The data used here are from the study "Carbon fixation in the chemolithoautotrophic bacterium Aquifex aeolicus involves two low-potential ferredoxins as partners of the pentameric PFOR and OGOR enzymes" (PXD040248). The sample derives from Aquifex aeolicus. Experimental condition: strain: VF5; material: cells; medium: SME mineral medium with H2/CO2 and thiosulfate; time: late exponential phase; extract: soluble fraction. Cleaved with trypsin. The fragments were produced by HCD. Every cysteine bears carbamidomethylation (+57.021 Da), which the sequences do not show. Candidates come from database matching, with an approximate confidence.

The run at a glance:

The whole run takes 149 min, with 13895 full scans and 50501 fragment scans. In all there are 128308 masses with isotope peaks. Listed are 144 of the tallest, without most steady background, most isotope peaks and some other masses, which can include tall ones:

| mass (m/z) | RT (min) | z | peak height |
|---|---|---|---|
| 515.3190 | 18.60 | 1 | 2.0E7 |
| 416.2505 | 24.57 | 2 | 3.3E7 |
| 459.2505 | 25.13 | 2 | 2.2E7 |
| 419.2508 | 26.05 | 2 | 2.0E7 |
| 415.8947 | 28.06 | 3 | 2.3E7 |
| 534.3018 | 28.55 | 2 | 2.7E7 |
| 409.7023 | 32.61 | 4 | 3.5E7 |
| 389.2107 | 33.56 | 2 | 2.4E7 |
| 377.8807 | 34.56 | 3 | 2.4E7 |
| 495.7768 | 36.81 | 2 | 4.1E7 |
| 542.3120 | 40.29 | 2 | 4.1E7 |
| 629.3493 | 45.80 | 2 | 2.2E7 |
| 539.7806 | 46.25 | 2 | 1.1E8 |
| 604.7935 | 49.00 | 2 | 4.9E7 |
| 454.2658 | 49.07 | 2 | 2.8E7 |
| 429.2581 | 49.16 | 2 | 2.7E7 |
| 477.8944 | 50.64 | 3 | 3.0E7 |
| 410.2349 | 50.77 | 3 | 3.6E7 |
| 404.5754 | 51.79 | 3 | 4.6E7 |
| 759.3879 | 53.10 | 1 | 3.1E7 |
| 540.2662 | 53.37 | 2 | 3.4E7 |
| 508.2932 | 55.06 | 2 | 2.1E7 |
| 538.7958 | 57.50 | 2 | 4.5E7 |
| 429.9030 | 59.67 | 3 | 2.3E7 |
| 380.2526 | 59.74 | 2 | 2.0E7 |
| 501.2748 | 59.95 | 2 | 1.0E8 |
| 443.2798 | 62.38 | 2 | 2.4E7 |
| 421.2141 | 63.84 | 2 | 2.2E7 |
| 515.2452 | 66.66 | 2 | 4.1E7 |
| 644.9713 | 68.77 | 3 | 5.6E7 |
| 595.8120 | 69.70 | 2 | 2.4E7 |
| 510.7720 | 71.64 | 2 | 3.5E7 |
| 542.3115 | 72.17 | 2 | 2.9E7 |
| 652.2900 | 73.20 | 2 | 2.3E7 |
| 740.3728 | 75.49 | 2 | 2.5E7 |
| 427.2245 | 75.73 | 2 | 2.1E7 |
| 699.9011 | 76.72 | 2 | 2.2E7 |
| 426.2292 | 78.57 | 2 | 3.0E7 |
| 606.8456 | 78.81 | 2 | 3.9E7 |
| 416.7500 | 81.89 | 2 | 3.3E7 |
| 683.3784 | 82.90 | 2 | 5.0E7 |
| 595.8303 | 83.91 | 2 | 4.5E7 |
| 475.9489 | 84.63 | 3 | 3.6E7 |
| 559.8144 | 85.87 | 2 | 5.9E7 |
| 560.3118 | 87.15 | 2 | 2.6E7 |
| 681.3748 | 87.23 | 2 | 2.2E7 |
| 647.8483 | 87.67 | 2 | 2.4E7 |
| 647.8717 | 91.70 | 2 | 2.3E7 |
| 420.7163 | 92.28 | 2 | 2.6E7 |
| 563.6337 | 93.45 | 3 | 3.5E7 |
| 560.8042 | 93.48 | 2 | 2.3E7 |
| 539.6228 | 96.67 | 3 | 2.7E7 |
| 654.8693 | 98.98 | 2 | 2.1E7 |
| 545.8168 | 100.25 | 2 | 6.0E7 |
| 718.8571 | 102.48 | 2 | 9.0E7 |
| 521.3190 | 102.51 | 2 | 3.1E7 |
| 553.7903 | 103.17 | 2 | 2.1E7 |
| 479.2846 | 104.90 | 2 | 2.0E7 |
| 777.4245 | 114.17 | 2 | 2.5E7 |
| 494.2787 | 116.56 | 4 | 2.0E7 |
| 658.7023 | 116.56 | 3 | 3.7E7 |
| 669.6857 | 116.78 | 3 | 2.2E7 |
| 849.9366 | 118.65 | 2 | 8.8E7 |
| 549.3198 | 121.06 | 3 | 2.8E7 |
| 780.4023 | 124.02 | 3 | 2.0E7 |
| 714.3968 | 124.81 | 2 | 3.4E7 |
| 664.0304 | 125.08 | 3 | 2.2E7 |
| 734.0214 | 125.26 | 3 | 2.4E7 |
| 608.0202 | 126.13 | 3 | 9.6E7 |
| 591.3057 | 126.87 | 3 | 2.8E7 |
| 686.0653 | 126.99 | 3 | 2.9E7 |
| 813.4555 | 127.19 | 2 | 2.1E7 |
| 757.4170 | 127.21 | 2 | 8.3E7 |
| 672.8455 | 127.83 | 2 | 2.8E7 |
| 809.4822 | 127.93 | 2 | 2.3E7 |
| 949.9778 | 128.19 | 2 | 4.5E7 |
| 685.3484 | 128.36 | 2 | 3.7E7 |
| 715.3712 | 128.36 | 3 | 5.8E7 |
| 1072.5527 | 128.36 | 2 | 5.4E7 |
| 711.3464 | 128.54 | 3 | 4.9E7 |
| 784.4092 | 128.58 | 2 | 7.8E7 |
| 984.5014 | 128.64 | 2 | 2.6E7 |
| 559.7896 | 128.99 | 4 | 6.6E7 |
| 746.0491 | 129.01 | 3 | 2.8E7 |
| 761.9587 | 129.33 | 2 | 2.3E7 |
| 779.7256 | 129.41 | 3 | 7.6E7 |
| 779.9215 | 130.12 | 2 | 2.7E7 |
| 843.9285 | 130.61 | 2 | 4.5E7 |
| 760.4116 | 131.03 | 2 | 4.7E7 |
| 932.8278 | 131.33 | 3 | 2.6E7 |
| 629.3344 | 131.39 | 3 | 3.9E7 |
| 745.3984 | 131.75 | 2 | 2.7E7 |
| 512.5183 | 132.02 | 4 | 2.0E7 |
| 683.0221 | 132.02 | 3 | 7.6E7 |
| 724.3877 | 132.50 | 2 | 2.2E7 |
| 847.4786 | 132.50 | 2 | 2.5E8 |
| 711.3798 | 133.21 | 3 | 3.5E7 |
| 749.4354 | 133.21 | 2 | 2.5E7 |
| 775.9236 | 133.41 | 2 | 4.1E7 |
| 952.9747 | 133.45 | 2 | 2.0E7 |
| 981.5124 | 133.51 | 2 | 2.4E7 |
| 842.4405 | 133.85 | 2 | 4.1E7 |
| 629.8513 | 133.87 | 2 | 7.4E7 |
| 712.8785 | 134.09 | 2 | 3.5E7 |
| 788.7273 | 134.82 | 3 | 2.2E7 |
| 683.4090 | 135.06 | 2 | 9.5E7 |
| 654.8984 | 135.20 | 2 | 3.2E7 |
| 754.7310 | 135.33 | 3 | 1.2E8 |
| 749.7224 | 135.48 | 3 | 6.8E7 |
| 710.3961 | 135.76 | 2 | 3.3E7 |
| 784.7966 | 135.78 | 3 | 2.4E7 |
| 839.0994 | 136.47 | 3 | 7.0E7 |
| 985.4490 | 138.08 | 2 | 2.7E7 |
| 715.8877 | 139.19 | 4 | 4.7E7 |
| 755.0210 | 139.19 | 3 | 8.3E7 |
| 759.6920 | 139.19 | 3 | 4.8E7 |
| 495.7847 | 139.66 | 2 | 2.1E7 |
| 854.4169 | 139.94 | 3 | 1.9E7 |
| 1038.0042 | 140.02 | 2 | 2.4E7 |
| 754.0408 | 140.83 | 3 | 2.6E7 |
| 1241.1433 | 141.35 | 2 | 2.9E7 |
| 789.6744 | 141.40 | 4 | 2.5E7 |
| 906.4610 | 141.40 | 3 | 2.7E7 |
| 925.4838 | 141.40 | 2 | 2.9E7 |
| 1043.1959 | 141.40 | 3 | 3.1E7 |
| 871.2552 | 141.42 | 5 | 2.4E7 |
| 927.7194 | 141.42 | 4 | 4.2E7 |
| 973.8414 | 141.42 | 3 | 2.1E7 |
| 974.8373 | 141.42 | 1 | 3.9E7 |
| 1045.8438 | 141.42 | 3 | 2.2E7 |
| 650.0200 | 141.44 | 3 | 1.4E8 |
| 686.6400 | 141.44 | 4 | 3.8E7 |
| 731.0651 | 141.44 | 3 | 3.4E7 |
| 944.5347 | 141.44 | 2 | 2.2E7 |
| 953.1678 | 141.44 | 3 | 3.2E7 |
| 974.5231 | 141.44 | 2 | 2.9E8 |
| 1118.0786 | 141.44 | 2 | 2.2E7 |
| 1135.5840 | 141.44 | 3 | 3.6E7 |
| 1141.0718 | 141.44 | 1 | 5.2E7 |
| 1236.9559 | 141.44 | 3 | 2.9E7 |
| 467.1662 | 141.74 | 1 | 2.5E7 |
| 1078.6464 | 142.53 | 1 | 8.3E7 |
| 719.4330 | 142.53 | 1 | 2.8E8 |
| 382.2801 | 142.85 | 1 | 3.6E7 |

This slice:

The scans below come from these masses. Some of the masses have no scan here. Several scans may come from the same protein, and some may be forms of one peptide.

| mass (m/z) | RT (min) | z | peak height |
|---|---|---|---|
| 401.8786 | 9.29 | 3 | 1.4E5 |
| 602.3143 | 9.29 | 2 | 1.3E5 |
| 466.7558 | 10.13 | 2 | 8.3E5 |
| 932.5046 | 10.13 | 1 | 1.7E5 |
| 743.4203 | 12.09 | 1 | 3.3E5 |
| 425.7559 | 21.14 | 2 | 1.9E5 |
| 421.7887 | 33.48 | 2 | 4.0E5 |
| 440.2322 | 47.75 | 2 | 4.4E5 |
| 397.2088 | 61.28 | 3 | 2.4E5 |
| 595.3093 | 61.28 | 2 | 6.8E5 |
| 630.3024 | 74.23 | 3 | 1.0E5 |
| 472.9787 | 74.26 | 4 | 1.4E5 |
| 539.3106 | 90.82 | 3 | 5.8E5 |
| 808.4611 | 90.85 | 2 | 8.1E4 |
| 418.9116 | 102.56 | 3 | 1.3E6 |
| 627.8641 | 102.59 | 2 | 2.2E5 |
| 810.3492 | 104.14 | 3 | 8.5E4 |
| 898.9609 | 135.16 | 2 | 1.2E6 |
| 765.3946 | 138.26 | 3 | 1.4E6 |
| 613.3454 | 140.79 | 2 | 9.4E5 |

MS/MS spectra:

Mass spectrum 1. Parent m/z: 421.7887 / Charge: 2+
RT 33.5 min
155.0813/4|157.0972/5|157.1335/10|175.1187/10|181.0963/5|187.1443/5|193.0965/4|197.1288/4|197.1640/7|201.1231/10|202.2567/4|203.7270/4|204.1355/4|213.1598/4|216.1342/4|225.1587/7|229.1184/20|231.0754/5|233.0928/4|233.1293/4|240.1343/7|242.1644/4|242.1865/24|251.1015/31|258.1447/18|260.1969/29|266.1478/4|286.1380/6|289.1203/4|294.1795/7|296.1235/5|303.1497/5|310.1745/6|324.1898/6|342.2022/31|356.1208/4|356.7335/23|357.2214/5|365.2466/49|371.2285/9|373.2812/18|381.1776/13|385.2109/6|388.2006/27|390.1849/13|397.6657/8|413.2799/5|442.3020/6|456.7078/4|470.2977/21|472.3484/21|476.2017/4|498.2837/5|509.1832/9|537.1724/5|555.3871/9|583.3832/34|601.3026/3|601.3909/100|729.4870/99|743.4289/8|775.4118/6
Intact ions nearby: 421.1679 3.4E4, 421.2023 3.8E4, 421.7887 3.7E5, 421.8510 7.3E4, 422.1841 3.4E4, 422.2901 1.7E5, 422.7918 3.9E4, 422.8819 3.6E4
Explained peaks:
internal EV-CO	201.1231
internal VI	213.1598
b(2)-NH3	225.1587
internal EV	229.1184
internal KE-H2O	240.1343
b(2)	242.1865
internal KE	258.1447
y(2)	260.1969
internal EVI-H2O	324.1898
internal EVI	342.2022
y(6)-NH3^2	356.7335
y(6)^2	365.2466
b(3)	371.2285
y(3)	373.2812
parent-NH3^2	413.2799
a(4)	442.3020
b(4)	470.2977
y(4)	472.3484
a(5)	555.3871
b(5)	583.3832
y(5)	601.3909
y(6)	729.4870
Assignment: IKEVILK
Assignment confidence: near certain, 98%
Could also be: n/a

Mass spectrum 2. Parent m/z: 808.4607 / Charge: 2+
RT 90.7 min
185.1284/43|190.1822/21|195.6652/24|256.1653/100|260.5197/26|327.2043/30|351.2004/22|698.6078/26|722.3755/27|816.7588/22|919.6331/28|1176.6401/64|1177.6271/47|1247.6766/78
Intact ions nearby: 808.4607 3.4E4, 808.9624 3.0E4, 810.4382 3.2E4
Explained peaks:
b(2)	185.1284
b(3)	256.1653
internal AALA	327.2043
y(3)	351.2004
y(6)	722.3755
y(11)	1176.6401
y(12)	1247.6766
Assignment: IAALAGGQVLKENFGK
Assignment confidence: very likely, 90%
Could also be: n/a

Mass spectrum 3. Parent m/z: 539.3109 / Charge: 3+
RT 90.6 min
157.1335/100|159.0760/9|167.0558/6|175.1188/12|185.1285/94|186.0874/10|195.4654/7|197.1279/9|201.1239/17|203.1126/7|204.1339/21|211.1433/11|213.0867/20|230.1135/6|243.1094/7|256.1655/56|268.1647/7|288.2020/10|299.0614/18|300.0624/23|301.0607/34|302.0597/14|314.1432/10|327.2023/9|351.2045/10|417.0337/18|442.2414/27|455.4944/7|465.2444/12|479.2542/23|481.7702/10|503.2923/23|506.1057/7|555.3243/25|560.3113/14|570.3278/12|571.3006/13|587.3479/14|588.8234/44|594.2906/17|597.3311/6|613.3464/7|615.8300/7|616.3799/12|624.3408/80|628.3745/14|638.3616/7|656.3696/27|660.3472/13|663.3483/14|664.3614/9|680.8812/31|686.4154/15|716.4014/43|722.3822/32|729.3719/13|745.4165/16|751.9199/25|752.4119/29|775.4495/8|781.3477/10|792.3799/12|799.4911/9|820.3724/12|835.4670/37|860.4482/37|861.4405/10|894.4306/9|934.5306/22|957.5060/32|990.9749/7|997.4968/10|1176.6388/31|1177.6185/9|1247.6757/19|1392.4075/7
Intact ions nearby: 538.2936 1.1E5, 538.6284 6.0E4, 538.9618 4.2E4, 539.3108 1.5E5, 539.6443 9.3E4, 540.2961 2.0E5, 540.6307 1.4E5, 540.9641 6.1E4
The same neutral mass as scan 2, in a different charge state and at about the same time. The peaks in common include scan 2's b(2), b(3), y(3), y(6), y(11) and y(12).
Explained peaks:
a(2)	157.1335
b(2)	185.1285
internal GQ	186.0874
y(2)	204.1339
internal GGQ	243.1094
b(3)	256.1655
internal AGGQ	314.1432
internal AALA	327.2023
y(3)	351.2045
y(4)	465.2444
y(10)^2	560.3113
y(11)^2	588.8234
y(5)	594.2906
y(12)-NH3^2	615.8300
y(12)^2	624.3408
y(13)^2	680.8812
y(14)^2	716.4014
y(6)	722.3822
y(15)^2	751.9199
y(7)	835.4670
y(8)	934.5306
y(11)	1176.6388
y(12)	1247.6757
Assignment: IAALAGGQVLKENFGK
Assignment confidence: near certain, 99%
Could also be: n/a
Probable co-eluting peptide: RVGELTPDELNTLR, 3+, precursor 538.29. Ions: y(1) 175.1188, y(2) 288.2020, b(4) 442.2414, y(4) 503.2923, b(5) 555.3243, y(5) 616.3799, b(6) 656.3696, y(6) 745.4165, y(7) 860.4482, y(8) 957.5060, b(9) 997.4968

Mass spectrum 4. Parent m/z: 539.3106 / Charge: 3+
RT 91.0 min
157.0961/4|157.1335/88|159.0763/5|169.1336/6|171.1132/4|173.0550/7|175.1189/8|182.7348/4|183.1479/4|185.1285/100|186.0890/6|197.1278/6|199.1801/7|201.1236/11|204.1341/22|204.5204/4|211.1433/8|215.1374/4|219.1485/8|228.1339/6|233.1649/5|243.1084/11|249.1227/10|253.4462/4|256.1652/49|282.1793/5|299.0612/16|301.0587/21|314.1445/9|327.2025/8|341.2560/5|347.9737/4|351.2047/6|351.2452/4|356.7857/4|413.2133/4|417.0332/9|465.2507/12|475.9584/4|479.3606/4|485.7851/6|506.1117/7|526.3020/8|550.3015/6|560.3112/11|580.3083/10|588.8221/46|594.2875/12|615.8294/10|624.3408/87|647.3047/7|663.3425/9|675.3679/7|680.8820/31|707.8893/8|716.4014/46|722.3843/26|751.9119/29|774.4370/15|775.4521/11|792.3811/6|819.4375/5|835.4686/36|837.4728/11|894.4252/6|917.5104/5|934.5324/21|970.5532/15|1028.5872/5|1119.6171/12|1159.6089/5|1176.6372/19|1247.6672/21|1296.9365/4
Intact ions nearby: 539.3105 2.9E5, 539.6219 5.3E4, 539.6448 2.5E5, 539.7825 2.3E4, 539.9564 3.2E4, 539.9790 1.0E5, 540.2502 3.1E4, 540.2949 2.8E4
Same precursor as scan 3 and at about the same time. The peaks in common include scan 3's y(8), y(10)^2, y(11), y(11)^2, y(12), y(12)^2, y(13)^2 and y(14)^2.
Explained peaks:
a(2)	157.1335
b(2)	185.1285
internal GQ	186.0890
y(2)	204.1341
internal QV	228.1339
internal GGQ	243.1084
b(3)	256.1652
internal AGGQ	314.1445
internal AALA	327.2025
internal VLK	341.2560
y(3)	351.2047
y(4)	465.2507
y(10)^2	560.3112
y(11)-NH3^2	580.3083
y(11)^2	588.8221
y(5)	594.2875
y(12)-NH3^2	615.8294
y(12)^2	624.3408
y(13)^2	680.8820
y(14)-NH3^2	707.8893
y(14)^2	716.4014
y(6)	722.3843
y(7)	835.4686
y(8)-NH3	917.5104
y(8)	934.5324
y(10)	1119.6171
y(11)-NH3	1159.6089
y(11)	1176.6372
y(12)	1247.6672
Assignment: IAALAGGQVLKENFGK
Assignment confidence: near certain, 99%
Could also be: n/a

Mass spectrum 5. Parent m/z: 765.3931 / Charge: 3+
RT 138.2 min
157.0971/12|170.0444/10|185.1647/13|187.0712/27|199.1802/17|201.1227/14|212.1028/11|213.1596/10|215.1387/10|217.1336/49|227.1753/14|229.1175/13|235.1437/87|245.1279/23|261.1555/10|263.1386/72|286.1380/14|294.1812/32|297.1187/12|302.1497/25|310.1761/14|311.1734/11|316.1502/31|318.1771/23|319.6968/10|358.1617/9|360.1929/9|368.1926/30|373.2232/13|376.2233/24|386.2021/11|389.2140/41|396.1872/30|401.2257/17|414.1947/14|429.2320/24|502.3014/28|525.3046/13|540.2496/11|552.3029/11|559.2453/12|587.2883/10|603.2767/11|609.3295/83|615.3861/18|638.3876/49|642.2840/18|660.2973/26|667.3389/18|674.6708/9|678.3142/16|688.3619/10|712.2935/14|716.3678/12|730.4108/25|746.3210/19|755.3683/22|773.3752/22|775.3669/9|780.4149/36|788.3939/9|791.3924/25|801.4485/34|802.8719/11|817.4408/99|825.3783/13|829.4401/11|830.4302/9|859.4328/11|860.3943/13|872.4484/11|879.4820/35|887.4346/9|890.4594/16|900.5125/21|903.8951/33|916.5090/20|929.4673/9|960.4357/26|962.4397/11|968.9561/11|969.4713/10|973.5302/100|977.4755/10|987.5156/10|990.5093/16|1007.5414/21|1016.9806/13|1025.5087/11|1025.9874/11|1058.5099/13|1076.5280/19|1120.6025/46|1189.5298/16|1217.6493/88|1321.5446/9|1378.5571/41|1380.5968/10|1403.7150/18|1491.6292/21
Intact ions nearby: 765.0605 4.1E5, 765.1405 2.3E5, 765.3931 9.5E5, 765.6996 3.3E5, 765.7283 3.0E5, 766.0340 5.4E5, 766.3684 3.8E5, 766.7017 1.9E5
Explained peaks:
y(2)	261.1555
internal VGE	286.1380
b(4)-H2O	297.1187
internal PFG	302.1497
internal SDI	316.1502
y(3)	318.1771
a(5)	386.2021
y(4)	389.2140
b(5)-H2O	396.1872
b(5)	414.1947
internal SDII	429.2320
y(5)	502.3014
b(6)-H2O	559.2453
internal PFGVSD	603.2767
y(12)^2	609.3295
y(6)	615.3861
b(7)-H2O	660.2973
b(7)	678.3142
y(7)	730.4108
b(8)-H2O	773.3752
b(8)	791.3924
y(8)	817.4408
b(9)-H2O	872.4484
b(9)	890.4594
y(9)	916.5090
b(10)-H2O	929.4673
y(10)	973.5302
b(11)-H2O	1058.5099
b(11)	1076.5280
y(11)	1120.6025
y(12)	1217.6493
y(14)	1403.7150
Assignment: EAGGVYTLVGEPFGVSDIIAGNK picked at isotope +1
Assignment confidence: near certain, 99%
Could also be: n/a

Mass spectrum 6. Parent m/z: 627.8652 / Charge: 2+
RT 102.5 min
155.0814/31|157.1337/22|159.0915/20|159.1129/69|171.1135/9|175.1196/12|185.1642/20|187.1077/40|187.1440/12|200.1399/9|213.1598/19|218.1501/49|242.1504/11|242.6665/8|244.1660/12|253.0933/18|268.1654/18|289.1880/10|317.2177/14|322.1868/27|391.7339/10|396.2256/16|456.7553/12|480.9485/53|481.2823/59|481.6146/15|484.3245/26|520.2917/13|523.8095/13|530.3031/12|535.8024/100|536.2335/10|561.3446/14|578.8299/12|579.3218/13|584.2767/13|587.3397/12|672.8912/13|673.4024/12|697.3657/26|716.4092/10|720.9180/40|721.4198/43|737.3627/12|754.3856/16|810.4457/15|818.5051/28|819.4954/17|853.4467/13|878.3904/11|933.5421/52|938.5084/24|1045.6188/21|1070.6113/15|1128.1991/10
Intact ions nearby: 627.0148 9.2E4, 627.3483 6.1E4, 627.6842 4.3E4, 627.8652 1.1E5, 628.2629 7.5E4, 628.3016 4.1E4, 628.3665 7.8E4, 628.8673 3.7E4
Explained peaks:
a(2)	157.1337
y(2)-H2O	200.1399
y(2)	218.1501
y(3)	317.2177
b(3)	322.1868
y(9)^2	535.8024
b(5)	584.2767
b(6)	697.3657
b(7)	810.4457
y(7)	818.5051
y(8)	933.5421
b(8)	938.5084
y(9)	1070.6113
Assignment: ALHDFILQVAK
Assignment confidence: near certain, 99%
Could also be: n/a

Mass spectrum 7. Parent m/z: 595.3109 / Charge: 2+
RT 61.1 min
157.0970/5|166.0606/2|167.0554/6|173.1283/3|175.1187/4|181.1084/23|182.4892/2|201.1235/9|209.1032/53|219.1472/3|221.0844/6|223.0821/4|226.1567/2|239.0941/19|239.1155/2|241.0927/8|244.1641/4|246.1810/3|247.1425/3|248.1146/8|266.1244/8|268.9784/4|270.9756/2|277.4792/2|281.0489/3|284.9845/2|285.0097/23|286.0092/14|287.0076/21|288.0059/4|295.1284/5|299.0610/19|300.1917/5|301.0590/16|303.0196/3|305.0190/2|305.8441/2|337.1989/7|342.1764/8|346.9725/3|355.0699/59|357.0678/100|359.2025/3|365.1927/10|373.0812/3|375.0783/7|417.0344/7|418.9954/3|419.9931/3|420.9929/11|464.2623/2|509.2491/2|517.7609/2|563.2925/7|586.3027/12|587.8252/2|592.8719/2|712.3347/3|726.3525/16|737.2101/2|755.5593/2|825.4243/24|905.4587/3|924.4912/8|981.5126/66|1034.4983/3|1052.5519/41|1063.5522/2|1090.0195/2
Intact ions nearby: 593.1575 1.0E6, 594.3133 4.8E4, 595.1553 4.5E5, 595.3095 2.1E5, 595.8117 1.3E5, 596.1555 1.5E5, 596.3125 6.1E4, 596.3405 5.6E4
Explained peaks:
internal GV	157.0970
y(1)	175.1187
a(2)	181.1084
b(2)	209.1032
b(3)-H2O	248.1146
b(3)	266.1244
a(4)	337.1989
y(3)-NH3	342.1764
y(3)	359.2025
b(4)	365.1927
b(5)	464.2623
y(5)	563.2925
parent-H2O^2	586.3027
y(6)	726.3525
y(7)	825.4243
y(8)	924.4912
y(9)	981.5126
y(10)	1052.5519
Assignment: HAGVVYGFPSR
Assignment confidence: near certain, 99%
Could also be: n/a

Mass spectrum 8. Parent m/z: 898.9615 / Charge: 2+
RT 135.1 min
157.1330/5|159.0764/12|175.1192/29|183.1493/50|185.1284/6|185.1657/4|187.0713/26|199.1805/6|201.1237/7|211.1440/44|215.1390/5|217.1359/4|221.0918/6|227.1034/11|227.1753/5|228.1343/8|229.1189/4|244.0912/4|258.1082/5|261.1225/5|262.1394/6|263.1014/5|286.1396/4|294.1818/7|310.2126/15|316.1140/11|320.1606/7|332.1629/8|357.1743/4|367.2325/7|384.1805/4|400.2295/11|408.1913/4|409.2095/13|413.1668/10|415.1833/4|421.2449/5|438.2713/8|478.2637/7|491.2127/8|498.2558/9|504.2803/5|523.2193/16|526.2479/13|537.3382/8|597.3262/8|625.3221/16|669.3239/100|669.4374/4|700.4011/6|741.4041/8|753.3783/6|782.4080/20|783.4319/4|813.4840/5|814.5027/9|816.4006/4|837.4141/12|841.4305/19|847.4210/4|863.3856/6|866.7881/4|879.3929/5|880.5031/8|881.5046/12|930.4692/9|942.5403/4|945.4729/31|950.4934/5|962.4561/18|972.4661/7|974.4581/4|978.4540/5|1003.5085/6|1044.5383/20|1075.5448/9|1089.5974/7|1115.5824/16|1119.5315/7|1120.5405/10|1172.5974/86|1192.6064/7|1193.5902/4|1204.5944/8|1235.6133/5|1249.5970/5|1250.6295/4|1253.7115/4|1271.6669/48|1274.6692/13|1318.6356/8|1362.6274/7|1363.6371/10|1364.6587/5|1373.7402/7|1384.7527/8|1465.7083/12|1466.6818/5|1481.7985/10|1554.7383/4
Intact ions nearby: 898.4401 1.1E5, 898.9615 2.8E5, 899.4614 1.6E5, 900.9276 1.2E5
Explained peaks:
a(2)	159.0764
internal PI-CO	183.1493
b(2)	187.0713
internal PI	211.1440
internal EP	227.1034
internal VGA	228.1343
internal PY	261.1225
y(2)	262.1394
internal FD	263.1014
internal PIV	310.2126
b(3)	316.1140
internal PIVG	367.2325
internal PYF	408.1913
y(3)	409.2095
b(4)	413.1668
internal PIVGA	438.2713
a(5)	498.2558
internal PYFD	523.2193
b(5)	526.2479
internal PIVGAV	537.3382
a(6)	597.3262
b(6)	625.3221
y(5)	669.3239
y(13)^2	741.4041
b(8)	753.3783
y(6)	782.4080
y(7)	945.4729
y(8)	1044.5383
y(9)	1115.5824
y(10)	1172.5974
y(11)	1271.6669
y(12)	1384.7527
y(13)	1481.7985
Assignment: GEEPIVGAVYLPYFDK
Assignment confidence: near certain, 99%
Could also be: n/a

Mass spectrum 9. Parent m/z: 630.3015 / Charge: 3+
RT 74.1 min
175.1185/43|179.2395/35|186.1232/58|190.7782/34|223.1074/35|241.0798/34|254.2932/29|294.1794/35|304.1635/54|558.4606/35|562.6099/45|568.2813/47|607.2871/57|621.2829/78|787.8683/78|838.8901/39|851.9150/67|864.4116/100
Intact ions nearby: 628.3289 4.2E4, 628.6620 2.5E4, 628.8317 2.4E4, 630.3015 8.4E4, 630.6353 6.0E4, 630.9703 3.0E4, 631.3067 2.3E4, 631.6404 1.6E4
Explained peaks:
y(1)	175.1185
y(2)	304.1635
y(14)^3	568.2813
y(10)^2	607.2871
y(5)	621.2829
y(13)^2	787.8683
y(14)^2	851.9150
y(7)	864.4116
Assignment: GEKDFVSYVDKTSEER
Assignment confidence: very likely, 90%
Could also be: n/a

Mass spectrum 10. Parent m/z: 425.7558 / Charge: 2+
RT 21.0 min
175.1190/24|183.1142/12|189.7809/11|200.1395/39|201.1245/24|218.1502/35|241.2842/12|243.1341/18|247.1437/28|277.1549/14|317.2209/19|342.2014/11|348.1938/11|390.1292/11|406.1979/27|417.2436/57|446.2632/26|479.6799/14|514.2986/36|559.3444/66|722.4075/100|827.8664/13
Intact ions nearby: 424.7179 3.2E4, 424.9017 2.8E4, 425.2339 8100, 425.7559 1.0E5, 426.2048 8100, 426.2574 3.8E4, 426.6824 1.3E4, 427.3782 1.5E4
Explained peaks:
y(2)-H2O	200.1395
y(2)-NH3	201.1245
y(2)	218.1502
internal LE	243.1341
internal YL	277.1549
y(3)	317.2209
internal LEV	342.2014
internal YLE	406.1979
parent-NH3^2	417.2436
y(4)	446.2632
y(5)	559.3444
y(6)	722.4075
Assignment: KYLEVAK
Assignment confidence: near certain, 99%
Could also be: n/a

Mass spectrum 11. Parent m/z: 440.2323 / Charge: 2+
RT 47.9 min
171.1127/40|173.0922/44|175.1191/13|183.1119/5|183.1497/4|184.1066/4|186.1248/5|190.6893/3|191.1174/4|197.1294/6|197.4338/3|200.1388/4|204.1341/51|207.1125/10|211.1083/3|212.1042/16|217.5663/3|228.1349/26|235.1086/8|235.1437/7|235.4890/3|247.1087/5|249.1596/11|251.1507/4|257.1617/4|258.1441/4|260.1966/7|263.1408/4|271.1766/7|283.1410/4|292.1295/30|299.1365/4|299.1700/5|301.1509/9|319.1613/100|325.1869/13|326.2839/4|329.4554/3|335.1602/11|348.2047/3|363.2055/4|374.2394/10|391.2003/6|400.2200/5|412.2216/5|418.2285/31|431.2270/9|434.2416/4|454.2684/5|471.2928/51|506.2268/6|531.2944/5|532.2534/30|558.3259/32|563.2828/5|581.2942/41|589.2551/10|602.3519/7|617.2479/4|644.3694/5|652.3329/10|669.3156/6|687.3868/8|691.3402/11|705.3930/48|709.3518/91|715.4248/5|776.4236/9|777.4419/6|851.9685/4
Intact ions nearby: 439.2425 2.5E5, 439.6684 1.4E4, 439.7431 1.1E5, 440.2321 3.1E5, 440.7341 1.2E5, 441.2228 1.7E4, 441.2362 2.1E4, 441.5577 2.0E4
Explained peaks:
b(2)	171.1127
y(2)-H2O	186.1248
a(3)	200.1388
y(2)	204.1341
internal AY-CO	207.1125
b(3)	228.1349
internal AY	235.1086
internal YV-CO	235.1437
internal YV	263.1408
a(4)	271.1766
internal GAY	292.1295
b(4)	299.1700
y(3)-H2O	301.1509
y(3)	319.1613
internal GAYV	391.2003
y(4)-H2O	400.2200
y(4)	418.2285
parent-H2O^2	431.2270
y(5)	581.2942
y(6)	652.3329
y(7)	709.3518
Assignment: GLGAYVN[+0.9840]GK
Assignment confidence: near certain, 99%
Could also be: n/a

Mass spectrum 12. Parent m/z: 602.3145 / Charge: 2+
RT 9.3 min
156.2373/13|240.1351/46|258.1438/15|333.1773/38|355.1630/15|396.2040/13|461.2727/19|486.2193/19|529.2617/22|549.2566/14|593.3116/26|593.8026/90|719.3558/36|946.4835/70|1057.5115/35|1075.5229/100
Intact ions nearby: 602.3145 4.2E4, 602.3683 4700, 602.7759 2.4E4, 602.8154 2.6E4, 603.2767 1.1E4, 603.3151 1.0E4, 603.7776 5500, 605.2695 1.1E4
Explained peaks:
b(2)-H2O	240.1351
b(2)	258.1438
y(3)	333.1773
b(3)-NH3	355.1630
y(4)	461.2727
internal ENIE	486.2193
b(9)^2	529.2617
parent-H2O^2	593.3116
parent-NH3^2	593.8026
y(6)	719.3558
y(8)	946.4835
b(9)	1057.5115
y(9)	1075.5229
Assignment: KENIEEKGEK
Assignment confidence: near certain, 99%
Could also be: n/a

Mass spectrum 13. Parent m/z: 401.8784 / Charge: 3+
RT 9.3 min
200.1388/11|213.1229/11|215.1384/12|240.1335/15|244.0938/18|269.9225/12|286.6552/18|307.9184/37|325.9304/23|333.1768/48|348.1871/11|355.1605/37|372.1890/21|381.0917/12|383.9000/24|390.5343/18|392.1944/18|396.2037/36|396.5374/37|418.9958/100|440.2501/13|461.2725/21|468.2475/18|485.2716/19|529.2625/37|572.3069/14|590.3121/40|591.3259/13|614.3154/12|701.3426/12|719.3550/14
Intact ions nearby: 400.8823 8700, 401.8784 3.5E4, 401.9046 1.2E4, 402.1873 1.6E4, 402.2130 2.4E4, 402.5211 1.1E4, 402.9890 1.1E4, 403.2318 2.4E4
Same neutral mass as scan 12, at another charge and at about the same time. Recurring here: scan 12's b(9)^2, y(3), y(4) and y(6).
Explained peaks:
b(2)-H2O	240.1335
internal EN	244.0938
y(5)-H2O^2	286.6552
y(3)	333.1768
b(3)-NH3	355.1605
b(3)	372.1890
parent-NH3^3	396.2037
parent-NH3^3 isotope	396.5374
y(4)	461.2725
b(4)-NH3	468.2475
b(4)	485.2716
b(9)^2	529.2625
y(5)-H2O	572.3069
y(5)	590.3121
b(5)	614.3154
y(6)-H2O	701.3426
y(6)	719.3550
Assignment: KENIEEKGEK
Assignment confidence: near certain, 99%
Could also be: n/a

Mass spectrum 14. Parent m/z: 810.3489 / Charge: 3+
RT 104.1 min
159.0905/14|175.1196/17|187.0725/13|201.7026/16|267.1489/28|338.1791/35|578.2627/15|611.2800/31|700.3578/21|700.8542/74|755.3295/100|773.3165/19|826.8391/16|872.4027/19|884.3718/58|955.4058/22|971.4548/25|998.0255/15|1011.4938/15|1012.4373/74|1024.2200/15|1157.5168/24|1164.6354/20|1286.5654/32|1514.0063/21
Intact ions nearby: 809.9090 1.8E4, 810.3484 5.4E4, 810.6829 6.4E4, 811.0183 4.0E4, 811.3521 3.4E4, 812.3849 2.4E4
Explained peaks:
y(1)	175.1196
internal GE	187.0725
a(2)	267.1489
y(2)	338.1791
y(5)	611.2800
y(7)	755.3295
b(6)	773.3165
b(7)	872.4027
y(8)	884.3718
y(9)	955.4058
b(8)	971.4548
y(10)	1012.4373
b(10)	1157.5168
b(11)	1286.5654
Assignment: FFPDHEVVGEEMGAEGSGSEYR
Assignment confidence: near certain, 99%
Could also be: n/a

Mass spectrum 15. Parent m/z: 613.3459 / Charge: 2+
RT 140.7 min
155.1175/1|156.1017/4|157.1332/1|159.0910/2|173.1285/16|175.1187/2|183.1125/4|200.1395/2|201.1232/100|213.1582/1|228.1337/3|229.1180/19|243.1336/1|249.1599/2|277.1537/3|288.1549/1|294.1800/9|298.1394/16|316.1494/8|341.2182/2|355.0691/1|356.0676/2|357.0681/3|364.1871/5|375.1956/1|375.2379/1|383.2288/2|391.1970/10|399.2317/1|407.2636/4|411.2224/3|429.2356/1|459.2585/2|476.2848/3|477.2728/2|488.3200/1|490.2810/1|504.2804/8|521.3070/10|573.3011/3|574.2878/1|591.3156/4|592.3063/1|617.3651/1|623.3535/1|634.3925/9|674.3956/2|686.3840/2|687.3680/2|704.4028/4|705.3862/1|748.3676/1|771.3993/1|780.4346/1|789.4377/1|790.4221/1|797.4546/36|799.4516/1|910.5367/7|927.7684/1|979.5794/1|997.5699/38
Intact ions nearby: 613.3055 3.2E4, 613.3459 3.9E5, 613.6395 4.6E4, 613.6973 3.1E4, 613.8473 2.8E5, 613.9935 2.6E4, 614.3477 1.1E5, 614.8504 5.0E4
Explained peaks:
internal LN-CO	200.1395
a(2)	201.1232
internal LN	228.1337
b(2)	229.1180
y(2)-NH3	277.1537
a(3)	288.1549
y(2)	294.1800
b(3)-H2O	298.1394
b(3)	316.1494
internal LNI	341.2182
internal SIY	364.1871
internal YLN	391.1970
y(6)^2	399.2317
y(3)	407.2636
b(4)-H2O	411.2224
b(4)	429.2356
internal ISIY	477.2728
y(8)-H2O^2	490.2810
y(4)-NH3	504.2804
y(4)	521.3070
b(5)-H2O	574.2878
y(5)-NH3	617.3651
y(5)	634.3925
b(6)-H2O	687.3680
b(6)	705.3862
y(6)-NH3	780.4346
y(6)	797.4546
y(7)	910.5367
y(8)	997.5699
Assignment: DISIYLNIFK
Assignment confidence: near certain, 99%
Could also be: n/a

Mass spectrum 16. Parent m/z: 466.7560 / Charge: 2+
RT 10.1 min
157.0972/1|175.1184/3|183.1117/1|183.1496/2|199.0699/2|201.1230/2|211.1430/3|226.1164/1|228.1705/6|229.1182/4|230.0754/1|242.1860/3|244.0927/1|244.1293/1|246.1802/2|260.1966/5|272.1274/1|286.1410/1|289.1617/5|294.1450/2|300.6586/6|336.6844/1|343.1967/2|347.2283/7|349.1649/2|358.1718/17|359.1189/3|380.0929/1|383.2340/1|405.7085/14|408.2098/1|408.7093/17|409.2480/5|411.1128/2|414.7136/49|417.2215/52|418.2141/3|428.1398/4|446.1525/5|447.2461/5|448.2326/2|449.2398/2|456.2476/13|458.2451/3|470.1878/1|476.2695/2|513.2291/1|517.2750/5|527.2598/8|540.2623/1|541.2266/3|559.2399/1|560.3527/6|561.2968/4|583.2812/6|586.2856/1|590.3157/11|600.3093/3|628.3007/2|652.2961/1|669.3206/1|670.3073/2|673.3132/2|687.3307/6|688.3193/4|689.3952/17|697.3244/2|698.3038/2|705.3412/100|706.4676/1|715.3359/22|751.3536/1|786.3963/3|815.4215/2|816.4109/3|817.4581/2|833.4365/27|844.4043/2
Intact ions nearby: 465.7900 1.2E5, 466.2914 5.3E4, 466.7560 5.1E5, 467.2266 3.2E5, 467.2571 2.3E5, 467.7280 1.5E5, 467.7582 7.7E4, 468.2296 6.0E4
Explained peaks:
internal SL-H2O	183.1117
internal SL	201.1230
b(2)-NH3	211.1430
b(2)	228.1705
internal DN	230.0754
y(2)-H2O	242.1860
internal NE	244.0927
internal KD	244.1293
y(2)	260.1966
b(3)	343.1967
y(3)	347.2283
internal KDN	358.1718
internal DNE	359.1189
y(7)-NH3^2	408.7093
y(7)^2	417.2215
internal DNES	446.1525
parent-NH3^2	458.2451
y(4)	476.2695
b(5)	586.2856
y(5)	590.3157
b(6)	673.3132
y(6)-H2O	687.3307
y(6)-NH3	688.3193
y(6)	705.3412
b(7)	786.3963
y(7)-H2O	815.4215
y(7)-NH3	816.4109
y(7)	833.4365
Assignment: VKDNESLK
Assignment confidence: near certain, 99%
Could also be: n/a

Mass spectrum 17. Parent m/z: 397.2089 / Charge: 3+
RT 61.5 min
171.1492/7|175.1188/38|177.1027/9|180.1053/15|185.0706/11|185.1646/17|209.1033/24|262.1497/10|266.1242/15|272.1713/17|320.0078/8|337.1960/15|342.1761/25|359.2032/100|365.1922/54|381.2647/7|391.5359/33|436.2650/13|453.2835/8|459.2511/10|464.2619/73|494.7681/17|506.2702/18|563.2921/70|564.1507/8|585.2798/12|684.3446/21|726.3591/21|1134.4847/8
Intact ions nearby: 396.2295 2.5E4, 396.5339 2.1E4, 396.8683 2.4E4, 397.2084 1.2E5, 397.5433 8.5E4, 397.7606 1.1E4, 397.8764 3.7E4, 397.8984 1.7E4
Same neutral mass as scan 7, at another charge and at about the same time. Shared peaks include scan 7's b(2), b(3), b(4), b(5), y(1), y(3), y(5) and y(6).
Explained peaks:
y(1)	175.1188
y(3)^2	180.1053
b(2)	209.1033
y(2)	262.1497
b(3)	266.1242
a(4)	337.1960
y(3)-NH3	342.1761
y(3)	359.2032
b(4)	365.1922
parent-NH3^3	391.5359
a(5)	436.2650
b(5)	464.2619
y(4)	506.2702
y(5)	563.2921
b(7)	684.3446
y(6)	726.3591
Assignment: HAGVVYGFPSR
Assignment confidence: near certain, 99%
Could also be: n/a

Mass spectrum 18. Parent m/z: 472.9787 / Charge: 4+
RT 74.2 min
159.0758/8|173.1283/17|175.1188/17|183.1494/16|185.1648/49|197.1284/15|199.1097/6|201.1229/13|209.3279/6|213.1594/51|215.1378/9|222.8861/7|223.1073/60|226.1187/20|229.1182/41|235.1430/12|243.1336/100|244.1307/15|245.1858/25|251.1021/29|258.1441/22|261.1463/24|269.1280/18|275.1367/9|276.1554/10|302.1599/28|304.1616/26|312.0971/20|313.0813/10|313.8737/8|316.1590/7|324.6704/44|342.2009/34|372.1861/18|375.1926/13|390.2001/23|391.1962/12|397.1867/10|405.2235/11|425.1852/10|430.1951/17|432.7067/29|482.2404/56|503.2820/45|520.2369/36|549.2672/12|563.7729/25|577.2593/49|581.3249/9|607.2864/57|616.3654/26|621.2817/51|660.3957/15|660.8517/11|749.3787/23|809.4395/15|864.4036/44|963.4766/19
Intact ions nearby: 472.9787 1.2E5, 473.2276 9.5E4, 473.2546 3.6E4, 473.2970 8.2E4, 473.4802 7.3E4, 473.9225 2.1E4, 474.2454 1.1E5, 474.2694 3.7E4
Same neutral mass as scan 9, at another charge and at about the same time. Recurring here: scan 9's y(1), y(2), y(5), y(7) and y(10)^2.
Explained peaks:
a(2)	159.0758
y(1)	175.1188
y(2)	304.1616
y(6)^2	375.1926
internal KDF	391.1962
b(4)	430.1951
y(7)^2	432.7067
y(8)^2	482.2404
y(4)	520.2369
a(5)	549.2672
y(9)^2	563.7729
b(5)	577.2593
y(10)^2	607.2864
y(5)	621.2817
y(6)	749.3787
y(7)	864.4036
y(8)	963.4766
Assignment: GEKDFVSYVDKTSEER
Assignment confidence: near certain, 99%
Could also be: n/a

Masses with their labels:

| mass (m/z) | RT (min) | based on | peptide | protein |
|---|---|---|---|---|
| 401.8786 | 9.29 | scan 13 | KENIEEKGEK | suhB |
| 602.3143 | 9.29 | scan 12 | KENIEEKGEK | suhB |
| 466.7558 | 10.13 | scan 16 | VKDNESLK | suhB |
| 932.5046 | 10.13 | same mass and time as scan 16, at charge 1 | VKDNESLK | suhB |
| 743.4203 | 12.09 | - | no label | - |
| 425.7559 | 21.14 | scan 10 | KYLEVAK | suhB |
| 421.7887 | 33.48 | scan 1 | IKEVILK | suhB (or a close relative) |
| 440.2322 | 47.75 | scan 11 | GLGAYVN[+0.9840]GK | suhB |
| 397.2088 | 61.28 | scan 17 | HAGVVYGFPSR | suhB |
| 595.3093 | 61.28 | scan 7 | HAGVVYGFPSR | suhB |
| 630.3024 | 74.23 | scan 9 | GEKDFVSYVDKTSEER | suhB |
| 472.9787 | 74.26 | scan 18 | GEKDFVSYVDKTSEER | suhB |
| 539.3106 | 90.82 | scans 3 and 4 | IAALAGGQVLKENFGK | suhB |
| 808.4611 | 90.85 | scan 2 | IAALAGGQVLKENFGK | suhB |
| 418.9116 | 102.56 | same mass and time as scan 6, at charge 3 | ALHDFILQVAK | suhB |
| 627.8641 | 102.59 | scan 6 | ALHDFILQVAK | suhB |
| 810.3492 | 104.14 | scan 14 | FFPDHEVVGEEMGAEGSGSEYR | suhB |
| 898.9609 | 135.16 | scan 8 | GEEPIVGAVYLPYFDK | suhB |
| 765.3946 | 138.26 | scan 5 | EAGGVYTLVGEPFGVSDIIAGNK picked at isotope +1 | suhB |
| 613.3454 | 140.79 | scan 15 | DISIYLNIFK | suhB |

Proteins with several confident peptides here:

- Scans 1, 2, 3, 4, 5, 6, 7, 8, 9, 10, 11, 12, 13, 14, 15, 16, 17 and 18: 13 peptides of Fructose-1,6-bisphosphatase/inositol-1-monophosphatase (suhB, O67791). These scans cover residues 6-28, 31-82, 110-125, 132-140, 144-162, 166-175 and 224-257 of its 264 residues. 1 of the peptides could also come from a close relative.